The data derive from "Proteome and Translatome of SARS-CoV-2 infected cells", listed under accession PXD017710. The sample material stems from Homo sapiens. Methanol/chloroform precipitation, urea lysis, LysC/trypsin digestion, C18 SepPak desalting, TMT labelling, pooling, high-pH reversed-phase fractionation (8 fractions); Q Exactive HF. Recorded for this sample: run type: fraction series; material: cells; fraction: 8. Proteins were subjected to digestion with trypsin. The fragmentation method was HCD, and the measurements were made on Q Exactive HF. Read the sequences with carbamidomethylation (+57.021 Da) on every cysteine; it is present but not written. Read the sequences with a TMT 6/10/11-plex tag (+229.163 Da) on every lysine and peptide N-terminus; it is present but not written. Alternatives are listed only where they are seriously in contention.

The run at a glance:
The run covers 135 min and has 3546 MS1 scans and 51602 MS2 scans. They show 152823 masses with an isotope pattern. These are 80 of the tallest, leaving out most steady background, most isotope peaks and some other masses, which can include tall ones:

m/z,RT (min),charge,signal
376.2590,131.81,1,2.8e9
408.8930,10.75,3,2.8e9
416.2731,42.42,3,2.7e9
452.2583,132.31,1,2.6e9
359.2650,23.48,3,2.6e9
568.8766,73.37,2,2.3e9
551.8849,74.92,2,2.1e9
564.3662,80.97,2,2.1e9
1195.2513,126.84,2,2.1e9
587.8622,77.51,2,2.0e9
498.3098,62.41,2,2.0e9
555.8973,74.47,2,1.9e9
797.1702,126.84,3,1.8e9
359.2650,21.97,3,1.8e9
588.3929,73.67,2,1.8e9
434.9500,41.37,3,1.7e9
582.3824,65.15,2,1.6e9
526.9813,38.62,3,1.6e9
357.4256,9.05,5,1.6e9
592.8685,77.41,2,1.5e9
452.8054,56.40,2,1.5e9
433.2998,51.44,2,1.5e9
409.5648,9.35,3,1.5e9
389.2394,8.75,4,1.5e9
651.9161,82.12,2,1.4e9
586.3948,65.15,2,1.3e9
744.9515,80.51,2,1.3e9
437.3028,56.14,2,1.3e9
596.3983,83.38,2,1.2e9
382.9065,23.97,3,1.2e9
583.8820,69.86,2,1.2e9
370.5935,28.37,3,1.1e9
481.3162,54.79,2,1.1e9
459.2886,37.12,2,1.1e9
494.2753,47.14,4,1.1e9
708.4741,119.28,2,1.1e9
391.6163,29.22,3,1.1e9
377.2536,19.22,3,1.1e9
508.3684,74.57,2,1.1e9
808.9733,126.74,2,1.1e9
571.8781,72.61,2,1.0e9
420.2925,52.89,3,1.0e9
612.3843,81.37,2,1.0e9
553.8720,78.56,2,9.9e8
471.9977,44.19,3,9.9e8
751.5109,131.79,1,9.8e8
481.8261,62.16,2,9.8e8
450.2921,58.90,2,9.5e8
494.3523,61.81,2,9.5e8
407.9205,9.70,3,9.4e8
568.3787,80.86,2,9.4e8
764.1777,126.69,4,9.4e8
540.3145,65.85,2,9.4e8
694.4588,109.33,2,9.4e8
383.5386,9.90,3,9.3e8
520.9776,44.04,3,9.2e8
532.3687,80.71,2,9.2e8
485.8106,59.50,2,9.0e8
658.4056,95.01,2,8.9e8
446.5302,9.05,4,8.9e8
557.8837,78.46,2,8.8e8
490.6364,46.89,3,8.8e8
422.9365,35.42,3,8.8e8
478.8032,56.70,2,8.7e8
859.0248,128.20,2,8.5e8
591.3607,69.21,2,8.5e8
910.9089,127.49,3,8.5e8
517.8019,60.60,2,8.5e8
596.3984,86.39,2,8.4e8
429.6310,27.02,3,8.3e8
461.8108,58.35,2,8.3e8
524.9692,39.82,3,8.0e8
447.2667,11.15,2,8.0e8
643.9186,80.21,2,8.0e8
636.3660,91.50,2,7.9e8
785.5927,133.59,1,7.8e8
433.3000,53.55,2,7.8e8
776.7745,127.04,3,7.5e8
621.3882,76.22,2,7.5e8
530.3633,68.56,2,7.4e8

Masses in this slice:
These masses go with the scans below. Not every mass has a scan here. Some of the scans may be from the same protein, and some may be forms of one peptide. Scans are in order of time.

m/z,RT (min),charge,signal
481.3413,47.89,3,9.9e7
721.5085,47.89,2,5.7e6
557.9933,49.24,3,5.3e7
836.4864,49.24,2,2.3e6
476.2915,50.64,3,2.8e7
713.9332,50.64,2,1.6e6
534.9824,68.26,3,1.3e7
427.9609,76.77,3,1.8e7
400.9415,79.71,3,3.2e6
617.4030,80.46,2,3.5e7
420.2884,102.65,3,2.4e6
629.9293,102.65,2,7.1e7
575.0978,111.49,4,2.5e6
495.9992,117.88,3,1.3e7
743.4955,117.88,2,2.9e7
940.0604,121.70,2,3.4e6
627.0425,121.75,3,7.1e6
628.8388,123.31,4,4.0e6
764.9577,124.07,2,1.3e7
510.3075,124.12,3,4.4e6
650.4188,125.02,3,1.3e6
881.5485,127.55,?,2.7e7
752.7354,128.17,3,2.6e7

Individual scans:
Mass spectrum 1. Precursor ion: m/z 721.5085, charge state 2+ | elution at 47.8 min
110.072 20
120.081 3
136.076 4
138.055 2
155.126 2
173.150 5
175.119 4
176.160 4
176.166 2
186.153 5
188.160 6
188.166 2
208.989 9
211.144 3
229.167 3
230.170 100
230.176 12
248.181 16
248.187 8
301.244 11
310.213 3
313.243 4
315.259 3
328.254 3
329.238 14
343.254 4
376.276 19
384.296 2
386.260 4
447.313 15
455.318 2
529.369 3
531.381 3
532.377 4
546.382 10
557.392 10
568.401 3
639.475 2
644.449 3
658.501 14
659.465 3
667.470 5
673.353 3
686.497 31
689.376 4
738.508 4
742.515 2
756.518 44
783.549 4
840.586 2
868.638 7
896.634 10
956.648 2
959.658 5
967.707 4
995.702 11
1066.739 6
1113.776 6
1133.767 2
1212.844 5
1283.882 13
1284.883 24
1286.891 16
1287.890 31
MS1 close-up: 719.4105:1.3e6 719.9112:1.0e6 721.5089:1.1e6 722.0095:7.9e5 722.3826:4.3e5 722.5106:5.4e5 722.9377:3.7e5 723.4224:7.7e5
Suggested sequence: VKPIVAK
P(correct): 0.99
Also possible: none found
Fragment matches:
376.276 → y1
447.313 → y2
546.382 → y3
659.465 → y4
756.518 → y5
1113.776 → y6
557.392 → y6^2
329.238 → b1
686.497 → b2
783.549 → b3
896.634 → b4
995.702 → b5
1066.739 → b6
301.244 → a1
658.501 → a2
868.638 → a4
967.707 → a5
310.213 → internal PIV
568.401 → internal KPI
667.470 → internal KPIV
230.170 → cleaved tag

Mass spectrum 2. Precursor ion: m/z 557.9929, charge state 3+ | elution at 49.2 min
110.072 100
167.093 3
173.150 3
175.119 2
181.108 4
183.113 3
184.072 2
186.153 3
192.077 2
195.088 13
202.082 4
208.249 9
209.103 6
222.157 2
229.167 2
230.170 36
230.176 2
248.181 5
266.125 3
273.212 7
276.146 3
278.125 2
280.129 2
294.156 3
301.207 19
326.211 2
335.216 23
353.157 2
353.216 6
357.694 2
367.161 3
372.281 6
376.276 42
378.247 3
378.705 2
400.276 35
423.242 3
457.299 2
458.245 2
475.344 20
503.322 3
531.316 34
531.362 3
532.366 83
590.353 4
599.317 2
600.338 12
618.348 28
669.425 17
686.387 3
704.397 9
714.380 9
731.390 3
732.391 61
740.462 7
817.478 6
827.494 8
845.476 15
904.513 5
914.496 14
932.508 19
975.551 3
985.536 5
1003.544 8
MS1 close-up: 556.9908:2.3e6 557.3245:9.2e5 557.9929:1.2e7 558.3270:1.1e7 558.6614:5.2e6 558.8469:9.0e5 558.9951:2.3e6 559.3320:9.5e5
Suggested sequence: AVMSNLSAHGVK
P(correct): 0.99
Also possible: none found
Fragment matches:
376.276 → y1
475.344 → y2
532.366 → y3
669.425 → y4
335.216 → y4^2
740.462 → y5
827.494 → y6
686.387 → y11^2
301.207 → b1
400.276 → b2
531.316 → b3
618.348 → b4
732.391 → b5
845.476 → b6
932.508 → b7
1003.544 → b8
599.317 → b10^2
600.338 → b4-H2O
714.380 → b5-H2O
914.496 → b7-H2O
985.536 → b8-H2O
273.212 → a1
372.281 → a2
503.322 → a3
590.353 → a4
704.397 → a5
817.478 → a6
904.513 → a7
975.551 → a8
167.093 → internal HG-CO
181.108 → internal AH-CO
184.072 → internal SN-H2O
195.088 → internal HG
202.082 → internal SN
209.103 → internal AH
266.125 → internal AHG
294.156 → internal HGV
353.157 → internal SAHG
110.072 → imm. H
230.170 → cleaved tag

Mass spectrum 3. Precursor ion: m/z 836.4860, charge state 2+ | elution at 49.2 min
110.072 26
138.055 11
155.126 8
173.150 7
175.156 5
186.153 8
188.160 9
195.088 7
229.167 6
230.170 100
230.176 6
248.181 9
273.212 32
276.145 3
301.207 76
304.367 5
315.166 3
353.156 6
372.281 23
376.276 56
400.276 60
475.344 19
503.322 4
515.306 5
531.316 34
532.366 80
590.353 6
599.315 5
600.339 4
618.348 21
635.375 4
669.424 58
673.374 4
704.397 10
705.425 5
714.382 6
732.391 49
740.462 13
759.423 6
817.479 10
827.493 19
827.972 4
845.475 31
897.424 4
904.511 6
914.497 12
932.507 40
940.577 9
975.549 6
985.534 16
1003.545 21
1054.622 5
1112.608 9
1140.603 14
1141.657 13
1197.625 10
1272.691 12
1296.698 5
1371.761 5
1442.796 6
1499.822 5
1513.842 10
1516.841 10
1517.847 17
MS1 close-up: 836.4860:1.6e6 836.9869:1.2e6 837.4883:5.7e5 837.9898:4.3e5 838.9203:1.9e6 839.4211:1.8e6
Same neutral mass as scan 2, at another charge and at about the same time. Shared peaks include scan 2's b8, b10^2, y1, y2, y3, y4, y5 and y6.
Suggested sequence: AVMSNLSAHGVK
P(correct): 0.99
Also possible: none found
Fragment matches:
376.276 → y1
475.344 → y2
532.366 → y3
669.424 → y4
740.462 → y5
827.493 → y6
940.577 → y7
1054.622 → y8
1141.657 → y9
1272.691 → y10
1371.761 → y11
301.207 → b1
400.276 → b2
531.316 → b3
618.348 → b4
732.391 → b5
845.475 → b6
932.507 → b7
1003.545 → b8
1140.603 → b9
1197.625 → b10
599.315 → b10^2
1296.698 → b11
600.339 → b4-H2O
714.382 → b5-H2O
914.497 → b7-H2O
985.534 → b8-H2O
273.212 → a1
372.281 → a2
503.322 → a3
590.353 → a4
704.397 → a5
817.479 → a6
904.511 → a7
975.549 → a8
1112.608 → a9
827.972 → precursor-NH3^2
195.088 → internal HG
315.166 → internal SNL
353.156 → internal SAHG
110.072 → imm. H
230.170 → cleaved tag

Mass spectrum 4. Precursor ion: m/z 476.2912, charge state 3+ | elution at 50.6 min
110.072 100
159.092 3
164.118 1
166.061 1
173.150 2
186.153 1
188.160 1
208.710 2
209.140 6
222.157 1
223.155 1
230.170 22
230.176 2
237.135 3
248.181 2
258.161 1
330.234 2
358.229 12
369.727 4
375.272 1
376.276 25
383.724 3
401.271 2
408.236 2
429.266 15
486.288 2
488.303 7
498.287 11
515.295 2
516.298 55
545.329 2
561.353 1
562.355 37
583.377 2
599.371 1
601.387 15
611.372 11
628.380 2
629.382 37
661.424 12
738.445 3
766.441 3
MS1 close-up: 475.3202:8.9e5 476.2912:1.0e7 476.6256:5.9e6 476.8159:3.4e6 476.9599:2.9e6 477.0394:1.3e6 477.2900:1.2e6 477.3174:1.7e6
Suggested sequence: QASLHVWK
P(correct): 0.99
Also possible: none found
Fragment matches:
376.276 → y1
562.355 → y2
661.424 → y3
358.229 → b1
429.266 → b2
516.298 → b3
629.382 → b4
766.441 → b5
383.724 → b5^2
545.329 → y2-NH3
498.287 → b3-H2O
611.372 → b4-H2O
330.234 → a1
401.271 → a2
488.303 → a3
601.387 → a4
738.445 → a5
209.140 → internal HV-CO
237.135 → internal HV
110.072 → imm. H
159.092 → imm. W
230.170 → cleaved tag

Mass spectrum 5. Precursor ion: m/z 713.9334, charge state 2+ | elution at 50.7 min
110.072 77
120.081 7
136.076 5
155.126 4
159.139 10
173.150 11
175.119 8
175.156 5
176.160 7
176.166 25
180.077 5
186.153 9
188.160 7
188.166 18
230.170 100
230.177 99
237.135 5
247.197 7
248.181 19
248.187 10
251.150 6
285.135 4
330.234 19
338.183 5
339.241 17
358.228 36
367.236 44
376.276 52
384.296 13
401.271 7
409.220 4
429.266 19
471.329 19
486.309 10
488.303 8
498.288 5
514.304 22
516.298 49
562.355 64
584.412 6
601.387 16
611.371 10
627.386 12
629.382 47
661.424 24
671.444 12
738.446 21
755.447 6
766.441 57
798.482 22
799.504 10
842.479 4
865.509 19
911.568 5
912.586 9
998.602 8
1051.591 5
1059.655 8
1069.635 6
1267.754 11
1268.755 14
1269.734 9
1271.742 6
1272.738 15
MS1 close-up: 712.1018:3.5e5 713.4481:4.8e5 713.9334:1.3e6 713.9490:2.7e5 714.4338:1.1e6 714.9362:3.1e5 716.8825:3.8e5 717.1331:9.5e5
Same neutral mass as scan 4, in a different charge state and at about the same time. Shared peaks include scan 4's b1, b2, b3, b4, b5, y1, y2 and y3.
Suggested sequence: QASLHVWK
P(correct): 0.99
Also possible: none found
Fragment matches:
376.276 → y1
562.355 → y2
661.424 → y3
798.482 → y4
911.568 → y5
998.602 → y6
1069.635 → y7
358.228 → b1
429.266 → b2
516.298 → b3
629.382 → b4
766.441 → b5
865.509 → b6
1051.591 → b7
498.288 → b3-H2O
611.371 → b4-H2O
330.234 → a1
401.271 → a2
488.303 → a3
601.387 → a4
738.446 → a5
237.135 → internal HV
251.150 → internal LH
338.183 → internal SLH
409.220 → internal ASLH
110.072 → imm. H
230.170 → cleaved tag

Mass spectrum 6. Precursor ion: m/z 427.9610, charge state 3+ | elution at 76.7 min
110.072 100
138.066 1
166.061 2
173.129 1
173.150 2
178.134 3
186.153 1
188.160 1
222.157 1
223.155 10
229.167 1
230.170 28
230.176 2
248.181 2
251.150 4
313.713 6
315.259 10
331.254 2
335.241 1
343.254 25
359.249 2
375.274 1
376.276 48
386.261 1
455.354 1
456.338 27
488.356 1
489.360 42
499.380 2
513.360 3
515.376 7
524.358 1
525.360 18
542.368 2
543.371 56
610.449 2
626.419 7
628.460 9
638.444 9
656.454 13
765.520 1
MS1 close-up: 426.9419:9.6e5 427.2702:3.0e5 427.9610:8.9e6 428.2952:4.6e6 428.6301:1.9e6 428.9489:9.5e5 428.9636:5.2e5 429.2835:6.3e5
Suggested sequence: LISIHIK
P(correct): 0.70
Also possible: LISLHIK, probability 0.25
Fragment matches (first sequence):
376.276 → y1
489.360 → y2
626.419 → y3
313.713 → y3^2
343.254 → b1
456.338 → b2
543.371 → b3
656.454 → b4
359.249 → y1-NH3
525.360 → b3-H2O
638.444 → b4-H2O
315.259 → a1
515.376 → a3
628.460 → a4
223.155 → internal IH-CO
251.150 → internal IH
110.072 → imm. H
230.170 → cleaved tag

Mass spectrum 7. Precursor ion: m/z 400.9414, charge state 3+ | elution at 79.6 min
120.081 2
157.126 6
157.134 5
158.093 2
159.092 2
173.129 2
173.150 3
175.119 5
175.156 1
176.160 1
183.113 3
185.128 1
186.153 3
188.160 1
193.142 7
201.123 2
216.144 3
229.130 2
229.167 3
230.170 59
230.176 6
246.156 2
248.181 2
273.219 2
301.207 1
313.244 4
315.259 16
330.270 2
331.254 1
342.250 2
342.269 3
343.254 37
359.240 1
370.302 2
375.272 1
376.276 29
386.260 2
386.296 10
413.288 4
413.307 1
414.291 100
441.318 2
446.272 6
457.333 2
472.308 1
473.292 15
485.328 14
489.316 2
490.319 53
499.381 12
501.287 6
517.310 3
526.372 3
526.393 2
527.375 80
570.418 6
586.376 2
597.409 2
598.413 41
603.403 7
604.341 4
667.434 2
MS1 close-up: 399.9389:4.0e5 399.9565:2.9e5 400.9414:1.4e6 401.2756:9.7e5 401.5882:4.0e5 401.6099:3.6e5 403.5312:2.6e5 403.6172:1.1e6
Suggested sequence: IALALNK
P(correct): 0.50
Also possible: LALALNK, probability 0.50
Fragment matches (first sequence):
376.276 → y1
490.319 → y2
603.403 → y3
343.254 → b1
414.291 → b2
527.375 → b3
598.413 → b4
472.308 → y2-H2O
473.292 → y2-NH3
586.376 → y3-NH3
315.259 → a1
386.296 → a2
499.381 → a3
570.418 → a4
157.134 → internal AL-CO
185.128 → internal AL
230.170 → cleaved tag

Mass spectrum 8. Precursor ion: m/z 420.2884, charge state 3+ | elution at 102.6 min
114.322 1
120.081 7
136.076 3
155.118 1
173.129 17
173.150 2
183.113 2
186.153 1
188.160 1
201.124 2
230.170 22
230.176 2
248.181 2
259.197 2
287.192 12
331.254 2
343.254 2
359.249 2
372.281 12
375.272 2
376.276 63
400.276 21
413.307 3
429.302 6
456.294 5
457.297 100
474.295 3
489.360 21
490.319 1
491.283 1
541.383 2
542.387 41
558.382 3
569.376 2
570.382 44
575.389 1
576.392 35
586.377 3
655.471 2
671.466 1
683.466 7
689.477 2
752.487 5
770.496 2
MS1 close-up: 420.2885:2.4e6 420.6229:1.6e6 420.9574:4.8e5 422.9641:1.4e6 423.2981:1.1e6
Suggested sequence: GLGILSLK
P(correct): 0.99
Also possible: none found
Fragment matches:
376.276 → y1
489.360 → y2
576.392 → y3
689.477 → y4
287.192 → b1
400.276 → b2
457.297 → b3
570.382 → b4
683.466 → b5
770.496 → b6
359.249 → y1-NH3
558.382 → y3-H2O
671.466 → y4-H2O
752.487 → b6-H2O
259.197 → a1
372.281 → a2
429.302 → a3
542.387 → a4
655.471 → a5
173.129 → internal LS-CO
183.113 → internal LS-H2O
201.124 → internal LS
230.170 → cleaved tag

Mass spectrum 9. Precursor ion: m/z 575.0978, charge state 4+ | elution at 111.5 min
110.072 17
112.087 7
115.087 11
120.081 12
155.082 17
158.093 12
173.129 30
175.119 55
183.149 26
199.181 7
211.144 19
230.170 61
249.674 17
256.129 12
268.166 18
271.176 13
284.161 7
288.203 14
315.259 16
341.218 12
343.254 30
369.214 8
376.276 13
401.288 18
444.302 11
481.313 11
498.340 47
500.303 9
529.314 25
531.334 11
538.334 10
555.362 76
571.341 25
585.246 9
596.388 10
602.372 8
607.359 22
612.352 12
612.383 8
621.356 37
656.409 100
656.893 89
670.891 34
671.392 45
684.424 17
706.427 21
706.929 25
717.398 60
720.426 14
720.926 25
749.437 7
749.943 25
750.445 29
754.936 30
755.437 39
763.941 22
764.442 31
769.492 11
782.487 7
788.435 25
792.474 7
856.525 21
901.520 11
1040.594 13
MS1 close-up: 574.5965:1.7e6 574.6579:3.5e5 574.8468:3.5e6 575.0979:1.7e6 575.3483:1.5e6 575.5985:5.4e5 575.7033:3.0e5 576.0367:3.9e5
Suggested sequence: LTSADALRPSVVSITGPLIR at M+2
P(correct): 0.99
Also possible: none found
Fragment matches:
175.119 → y1
288.203 → y2
401.288 → y3
498.340 → y4
249.674 → y4^2
555.362 → y5
656.409 → y6
769.492 → y7
856.525 → y8
343.254 → b1
444.302 → b2
531.334 → b3
602.372 → b4
717.398 → b5
788.435 → b6
901.520 → b7
529.314 → b8^2
621.356 → b10^2
670.891 → b11^2
720.426 → b12^2
763.941 → b13^2
158.093 → y1-NH3
271.176 → y2-NH3
481.313 → y4-NH3
538.334 → y5-NH3
1040.594 → b8-NH3
612.352 → b10-H2O^2
754.936 → b13-H2O^2
315.259 → a1
155.082 → internal GP
183.149 → internal PL-CO
211.144 → internal PL
256.129 → internal TGP
268.166 → internal GPL
284.161 → internal PSV
369.214 → internal ITGP
112.087 → imm. R-NH3
230.170 → cleaved tag
671.392 → b11^2 isotope
720.926 → b12^2 isotope
755.437 → b13-H2O^2 isotope
764.442 → b13^2 isotope

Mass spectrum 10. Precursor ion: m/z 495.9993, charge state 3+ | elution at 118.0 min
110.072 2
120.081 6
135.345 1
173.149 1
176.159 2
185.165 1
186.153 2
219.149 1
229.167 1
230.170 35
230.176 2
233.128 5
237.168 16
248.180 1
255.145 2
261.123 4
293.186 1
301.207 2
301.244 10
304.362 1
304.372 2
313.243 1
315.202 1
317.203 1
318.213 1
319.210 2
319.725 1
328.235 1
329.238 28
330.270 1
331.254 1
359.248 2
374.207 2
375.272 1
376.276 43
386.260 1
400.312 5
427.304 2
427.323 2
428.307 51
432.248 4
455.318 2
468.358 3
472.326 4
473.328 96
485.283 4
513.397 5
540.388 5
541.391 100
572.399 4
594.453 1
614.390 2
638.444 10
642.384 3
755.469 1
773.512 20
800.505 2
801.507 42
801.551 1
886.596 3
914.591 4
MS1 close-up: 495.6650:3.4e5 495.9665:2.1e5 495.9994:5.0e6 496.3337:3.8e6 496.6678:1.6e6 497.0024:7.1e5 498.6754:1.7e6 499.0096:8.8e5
Suggested sequence: VVLPYLVPK
P(correct): 0.99
Also possible: none found
Fragment matches:
376.276 → y1
473.328 → y2
237.168 → y2^2
572.399 → y3
329.238 → b1
428.307 → b2
541.391 → b3
638.444 → b4
801.507 → b5
914.591 → b6
359.248 → y1-NH3
455.318 → y2-H2O
301.244 → a1
400.312 → a2
513.397 → a3
773.512 → a5
886.596 → a6
233.128 → internal PY-CO
261.123 → internal PY
374.207 → internal LPY
230.170 → cleaved tag

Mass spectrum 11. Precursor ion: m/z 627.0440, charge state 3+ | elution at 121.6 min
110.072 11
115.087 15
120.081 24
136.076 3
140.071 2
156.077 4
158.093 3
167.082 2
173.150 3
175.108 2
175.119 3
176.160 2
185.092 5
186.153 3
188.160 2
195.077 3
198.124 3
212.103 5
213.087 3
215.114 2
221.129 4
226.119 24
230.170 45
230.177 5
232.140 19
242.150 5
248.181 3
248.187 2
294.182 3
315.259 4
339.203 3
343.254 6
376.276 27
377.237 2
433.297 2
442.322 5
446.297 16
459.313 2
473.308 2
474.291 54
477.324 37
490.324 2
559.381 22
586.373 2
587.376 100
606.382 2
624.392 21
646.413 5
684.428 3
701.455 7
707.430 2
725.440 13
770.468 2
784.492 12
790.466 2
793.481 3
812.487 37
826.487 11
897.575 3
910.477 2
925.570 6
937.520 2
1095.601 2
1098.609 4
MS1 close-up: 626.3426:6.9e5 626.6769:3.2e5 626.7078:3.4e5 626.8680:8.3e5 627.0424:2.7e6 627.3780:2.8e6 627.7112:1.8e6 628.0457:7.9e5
Suggested sequence: PFLPQLQTTFTK
P(correct): 0.99
Also possible: none found
Fragment matches:
376.276 → y1
477.324 → y2
624.392 → y3
725.440 → y4
826.487 → y5
474.291 → b2
587.376 → b3
684.428 → b4
812.487 → b5
925.570 → b6
459.313 → y2-H2O
606.382 → y3-H2O
707.430 → y4-H2O
937.520 → y6-NH3
446.297 → a2
559.381 → a3
784.492 → a5
897.575 → a6
198.124 → internal PQ-CO
226.119 → internal PQ
242.150 → internal QL
339.203 → internal LPQ
120.081 → imm. F
230.170 → cleaved tag

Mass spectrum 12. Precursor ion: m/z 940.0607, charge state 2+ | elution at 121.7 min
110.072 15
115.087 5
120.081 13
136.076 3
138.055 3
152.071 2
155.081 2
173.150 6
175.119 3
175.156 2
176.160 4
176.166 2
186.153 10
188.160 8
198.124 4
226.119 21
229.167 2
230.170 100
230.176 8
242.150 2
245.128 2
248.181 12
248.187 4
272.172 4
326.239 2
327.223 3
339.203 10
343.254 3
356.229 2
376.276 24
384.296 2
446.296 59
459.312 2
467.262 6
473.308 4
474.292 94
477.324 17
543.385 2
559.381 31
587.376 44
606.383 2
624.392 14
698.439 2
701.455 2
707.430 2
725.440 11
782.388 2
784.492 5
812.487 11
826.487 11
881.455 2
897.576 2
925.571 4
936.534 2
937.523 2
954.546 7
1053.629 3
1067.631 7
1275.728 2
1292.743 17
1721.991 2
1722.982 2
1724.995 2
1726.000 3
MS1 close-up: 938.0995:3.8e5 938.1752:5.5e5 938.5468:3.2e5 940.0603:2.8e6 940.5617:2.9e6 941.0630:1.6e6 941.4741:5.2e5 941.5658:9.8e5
The same neutral mass as scan 11, at another charge and at about the same time. Recurring here: scan 11's b3, b5, b6, y1, y2, y3, y4 and y5.
Suggested sequence: PFLPQLQTTFTK
P(correct): 0.99
Also possible: none found
Fragment matches:
376.276 → y1
477.324 → y2
624.392 → y3
725.440 → y4
826.487 → y5
954.546 → y6
1067.631 → y7
1292.743 → y9
327.223 → b1
474.292 → b2
587.376 → b3
812.487 → b5
925.571 → b6
1053.629 → b7
459.312 → y2-H2O
606.383 → y3-H2O
707.430 → y4-H2O
936.534 → y6-H2O
937.523 → y6-NH3
446.296 → a2
559.381 → a3
784.492 → a5
897.576 → a6
198.124 → internal PQ-CO
226.119 → internal PQ
242.150 → internal QL
339.203 → internal LPQ
467.262 → internal PQLQ
120.081 → imm. F
230.170 → cleaved tag

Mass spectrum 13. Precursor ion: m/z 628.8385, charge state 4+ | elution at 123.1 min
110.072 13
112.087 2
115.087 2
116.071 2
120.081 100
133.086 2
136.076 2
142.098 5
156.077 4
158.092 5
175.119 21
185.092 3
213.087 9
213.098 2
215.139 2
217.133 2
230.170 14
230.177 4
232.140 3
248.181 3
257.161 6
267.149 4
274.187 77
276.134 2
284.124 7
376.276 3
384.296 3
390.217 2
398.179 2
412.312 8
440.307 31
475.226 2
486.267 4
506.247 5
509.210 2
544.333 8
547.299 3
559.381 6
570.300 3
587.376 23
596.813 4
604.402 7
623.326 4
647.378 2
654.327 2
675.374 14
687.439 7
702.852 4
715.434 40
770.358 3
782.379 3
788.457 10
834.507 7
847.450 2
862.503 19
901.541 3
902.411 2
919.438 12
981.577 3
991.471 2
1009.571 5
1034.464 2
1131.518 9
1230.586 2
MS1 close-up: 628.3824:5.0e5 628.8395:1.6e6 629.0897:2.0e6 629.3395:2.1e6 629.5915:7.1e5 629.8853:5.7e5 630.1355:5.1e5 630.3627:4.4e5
Suggested sequence: PLFQFFVPDALNDRHPDVR
P(correct): 0.99
Also possible: none found
Fragment matches:
175.119 → y1
274.187 → y2
486.267 → y4
623.326 → y5
390.217 → y6^2
596.813 → y10^2
654.327 → y11^2
702.852 → y12^2
440.307 → b2
587.376 → b3
715.434 → b4
862.503 → b5
1009.571 → b6
158.092 → y1-NH3
257.161 → y2-NH3
991.471 → y8-NH3
412.312 → a2
559.381 → a3
687.439 → a4
834.507 → a5
981.577 → a6
185.092 → internal PD-CO
213.087 → internal PD
276.134 → internal FQ
284.124 → internal PDA
506.247 → internal DRHP
110.072 → imm. H
112.087 → imm. R-NH3
120.081 → imm. F
230.170 → cleaved tag

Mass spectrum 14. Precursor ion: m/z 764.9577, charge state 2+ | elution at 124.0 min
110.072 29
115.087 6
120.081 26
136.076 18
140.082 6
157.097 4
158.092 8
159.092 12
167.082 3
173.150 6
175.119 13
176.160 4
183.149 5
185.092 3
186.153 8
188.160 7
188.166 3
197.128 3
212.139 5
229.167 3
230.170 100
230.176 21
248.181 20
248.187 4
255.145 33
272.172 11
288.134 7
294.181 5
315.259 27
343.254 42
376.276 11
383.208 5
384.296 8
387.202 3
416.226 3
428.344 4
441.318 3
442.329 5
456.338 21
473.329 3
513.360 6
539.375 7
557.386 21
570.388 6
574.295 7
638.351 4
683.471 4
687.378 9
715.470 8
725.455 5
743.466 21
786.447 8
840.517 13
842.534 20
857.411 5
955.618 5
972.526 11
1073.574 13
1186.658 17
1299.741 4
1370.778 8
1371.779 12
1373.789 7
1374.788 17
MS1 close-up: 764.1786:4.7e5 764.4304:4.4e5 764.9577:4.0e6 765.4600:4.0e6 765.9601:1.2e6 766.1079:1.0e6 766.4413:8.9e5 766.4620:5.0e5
Suggested sequence: LLTWVIGTGSPR
P(correct): 0.99
Also possible: none found
Fragment matches:
175.119 → y1
272.172 → y2
416.226 → y4
574.295 → y6
687.378 → y7
786.447 → y8
972.526 → y9
1073.574 → y10
1186.658 → y11
343.254 → b1
456.338 → b2
557.386 → b3
743.466 → b4
842.534 → b5
955.618 → b6
158.092 → y1-NH3
255.145 → y2-NH3
539.375 → b3-H2O
725.455 → b4-H2O
315.259 → a1
428.344 → a2
715.470 → a4
157.097 → internal SP-CO
167.082 → internal SP-H2O
185.092 → internal SP
288.134 → internal TW
387.202 → internal TWV
159.092 → imm. W
230.170 → cleaved tag

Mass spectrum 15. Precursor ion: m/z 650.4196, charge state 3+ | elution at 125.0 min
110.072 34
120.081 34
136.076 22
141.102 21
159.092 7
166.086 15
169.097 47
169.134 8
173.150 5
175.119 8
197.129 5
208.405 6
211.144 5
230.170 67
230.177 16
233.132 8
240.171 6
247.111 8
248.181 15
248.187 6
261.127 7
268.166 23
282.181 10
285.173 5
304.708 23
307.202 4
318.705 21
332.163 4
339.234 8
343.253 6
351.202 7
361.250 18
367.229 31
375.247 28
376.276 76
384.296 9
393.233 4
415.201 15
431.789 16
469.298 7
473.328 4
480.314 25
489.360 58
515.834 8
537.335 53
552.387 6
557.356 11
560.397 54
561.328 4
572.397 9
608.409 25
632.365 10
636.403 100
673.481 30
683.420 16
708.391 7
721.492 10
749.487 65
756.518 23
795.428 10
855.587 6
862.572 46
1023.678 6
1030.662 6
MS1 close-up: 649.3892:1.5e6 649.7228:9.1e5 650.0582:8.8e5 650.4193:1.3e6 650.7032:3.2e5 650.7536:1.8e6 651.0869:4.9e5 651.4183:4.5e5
Suggested sequence: HLGVILPAVM[+15.9949]LALK
P(correct): 0.99
Also possible: none found
Fragment matches:
376.276 → y1
489.360 → y2
560.397 → y3
673.481 → y4
367.229 → b1
480.314 → b2
537.335 → b3
636.403 → b4
318.705 → b4^2
749.487 → b5
375.247 → b5^2
862.572 → b6
431.789 → b6^2
1030.662 → b8
515.834 → b8^2
756.518 → y5-CH4SO
855.587 → y6-CH4SO
1023.678 → y8-CH4SO
339.234 → a1
608.409 → a4
721.492 → a5
141.102 → internal PA-CO
169.097 → internal PA
211.144 → internal LP
233.132 → internal M[+15.9949]L-CO
247.111 → internal VM[+15.9949]
261.127 → internal M[+15.9949]L
268.166 → internal PAV
282.181 → internal LPA
332.163 → internal M[+15.9949]LA
415.201 → internal PAVM[+15.9949]
110.072 → imm. H
230.170 → cleaved tag

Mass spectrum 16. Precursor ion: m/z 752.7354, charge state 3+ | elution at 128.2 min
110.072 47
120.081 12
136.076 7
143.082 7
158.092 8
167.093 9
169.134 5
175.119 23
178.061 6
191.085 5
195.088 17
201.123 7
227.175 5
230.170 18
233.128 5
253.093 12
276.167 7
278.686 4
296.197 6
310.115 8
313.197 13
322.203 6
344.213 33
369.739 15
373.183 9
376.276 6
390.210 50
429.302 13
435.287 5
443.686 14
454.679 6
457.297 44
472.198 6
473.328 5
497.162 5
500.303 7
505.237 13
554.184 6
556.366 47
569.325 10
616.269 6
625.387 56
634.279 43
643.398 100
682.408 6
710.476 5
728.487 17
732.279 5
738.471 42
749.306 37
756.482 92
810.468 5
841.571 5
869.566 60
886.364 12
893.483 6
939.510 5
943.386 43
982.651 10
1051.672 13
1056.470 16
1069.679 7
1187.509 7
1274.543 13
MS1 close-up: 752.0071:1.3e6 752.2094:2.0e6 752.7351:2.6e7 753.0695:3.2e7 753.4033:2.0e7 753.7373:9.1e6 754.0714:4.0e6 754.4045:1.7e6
Suggested sequence: NIVSLLLSMLGHDEDNTR
P(correct): 0.99
Also possible: none found
Fragment matches:
175.119 → y1
276.167 → y2
390.210 → y3
505.237 → y4
634.279 → y5
749.306 → y6
886.364 → y7
443.686 → y7^2
943.386 → y8
472.198 → y8^2
1056.470 → y9
1187.509 → y10
1274.543 → y11
344.213 → b1
457.297 → b2
556.366 → b3
643.398 → b4
756.482 → b5
869.566 → b6
982.651 → b7
1069.679 → b8
158.092 → y1-NH3
373.183 → y3-NH3
616.269 → y5-H2O
732.279 → y6-NH3
625.387 → b4-H2O
738.471 → b5-H2O
1051.672 → b8-H2O
429.302 → a2
728.487 → a5
841.571 → a6
167.093 → internal GH-CO
195.088 → internal GH
201.123 → internal SL
227.175 → internal LL
253.093 → internal HD
310.115 → internal GHD
497.162 → internal HDED
110.072 → imm. H
230.170 → cleaved tag

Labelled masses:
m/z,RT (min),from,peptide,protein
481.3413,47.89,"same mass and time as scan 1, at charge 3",VKPIVAK,GCN1
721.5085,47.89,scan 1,VKPIVAK,GCN1
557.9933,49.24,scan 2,AVMSNLSAHGVK,GCN1
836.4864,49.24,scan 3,AVMSNLSAHGVK,GCN1
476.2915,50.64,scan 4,QASLHVWK,GCN1
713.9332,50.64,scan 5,QASLHVWK,GCN1
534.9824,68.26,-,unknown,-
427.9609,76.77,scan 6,LISIHIK (I or L uncertain),GCN1 (or a close relative)
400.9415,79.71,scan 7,IALALNK (I or L uncertain),GCN1 (or a close relative)
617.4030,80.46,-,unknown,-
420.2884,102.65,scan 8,GLGILSLK,GCN1
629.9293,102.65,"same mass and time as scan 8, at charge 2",GLGILSLK,GCN1
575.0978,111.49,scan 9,LTSADALRPSVVSITGPLIR at M+2,GCN1
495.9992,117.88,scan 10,VVLPYLVPK,GCN1
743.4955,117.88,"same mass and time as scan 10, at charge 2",VVLPYLVPK,GCN1
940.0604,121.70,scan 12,PFLPQLQTTFTK,GCN1
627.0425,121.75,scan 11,PFLPQLQTTFTK,GCN1
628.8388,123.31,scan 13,PLFQFFVPDALNDRHPDVR,GCN1
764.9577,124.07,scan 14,LLTWVIGTGSPR,GCN1
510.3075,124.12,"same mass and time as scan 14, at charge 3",LLTWVIGTGSPR,GCN1
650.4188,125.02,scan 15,HLGVILPAVM[+15.9949]LALK,GCN1
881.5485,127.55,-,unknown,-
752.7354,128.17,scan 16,NIVSLLLSMLGHDEDNTR,GCN1

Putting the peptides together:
- Scans 1, 2, 3, 4, 5, 6, 7, 8, 9, 10, 11, 12, 13, 14, 15 and 16: 13 peptides of Stalled ribosome sensor GCN1 (GCN1, Q92616). These scans cover residues 1043-1054, 1237-1243, 1255-1273, 1337-1343, 1407-1414, 1485-1496, 1902-1909, 2075-2083, 2108-2121, 2293-2312, 2343-2354, 2374-2380 and 2426-2443 of its 2671 residues. 2 of the peptides could also come from a close relative.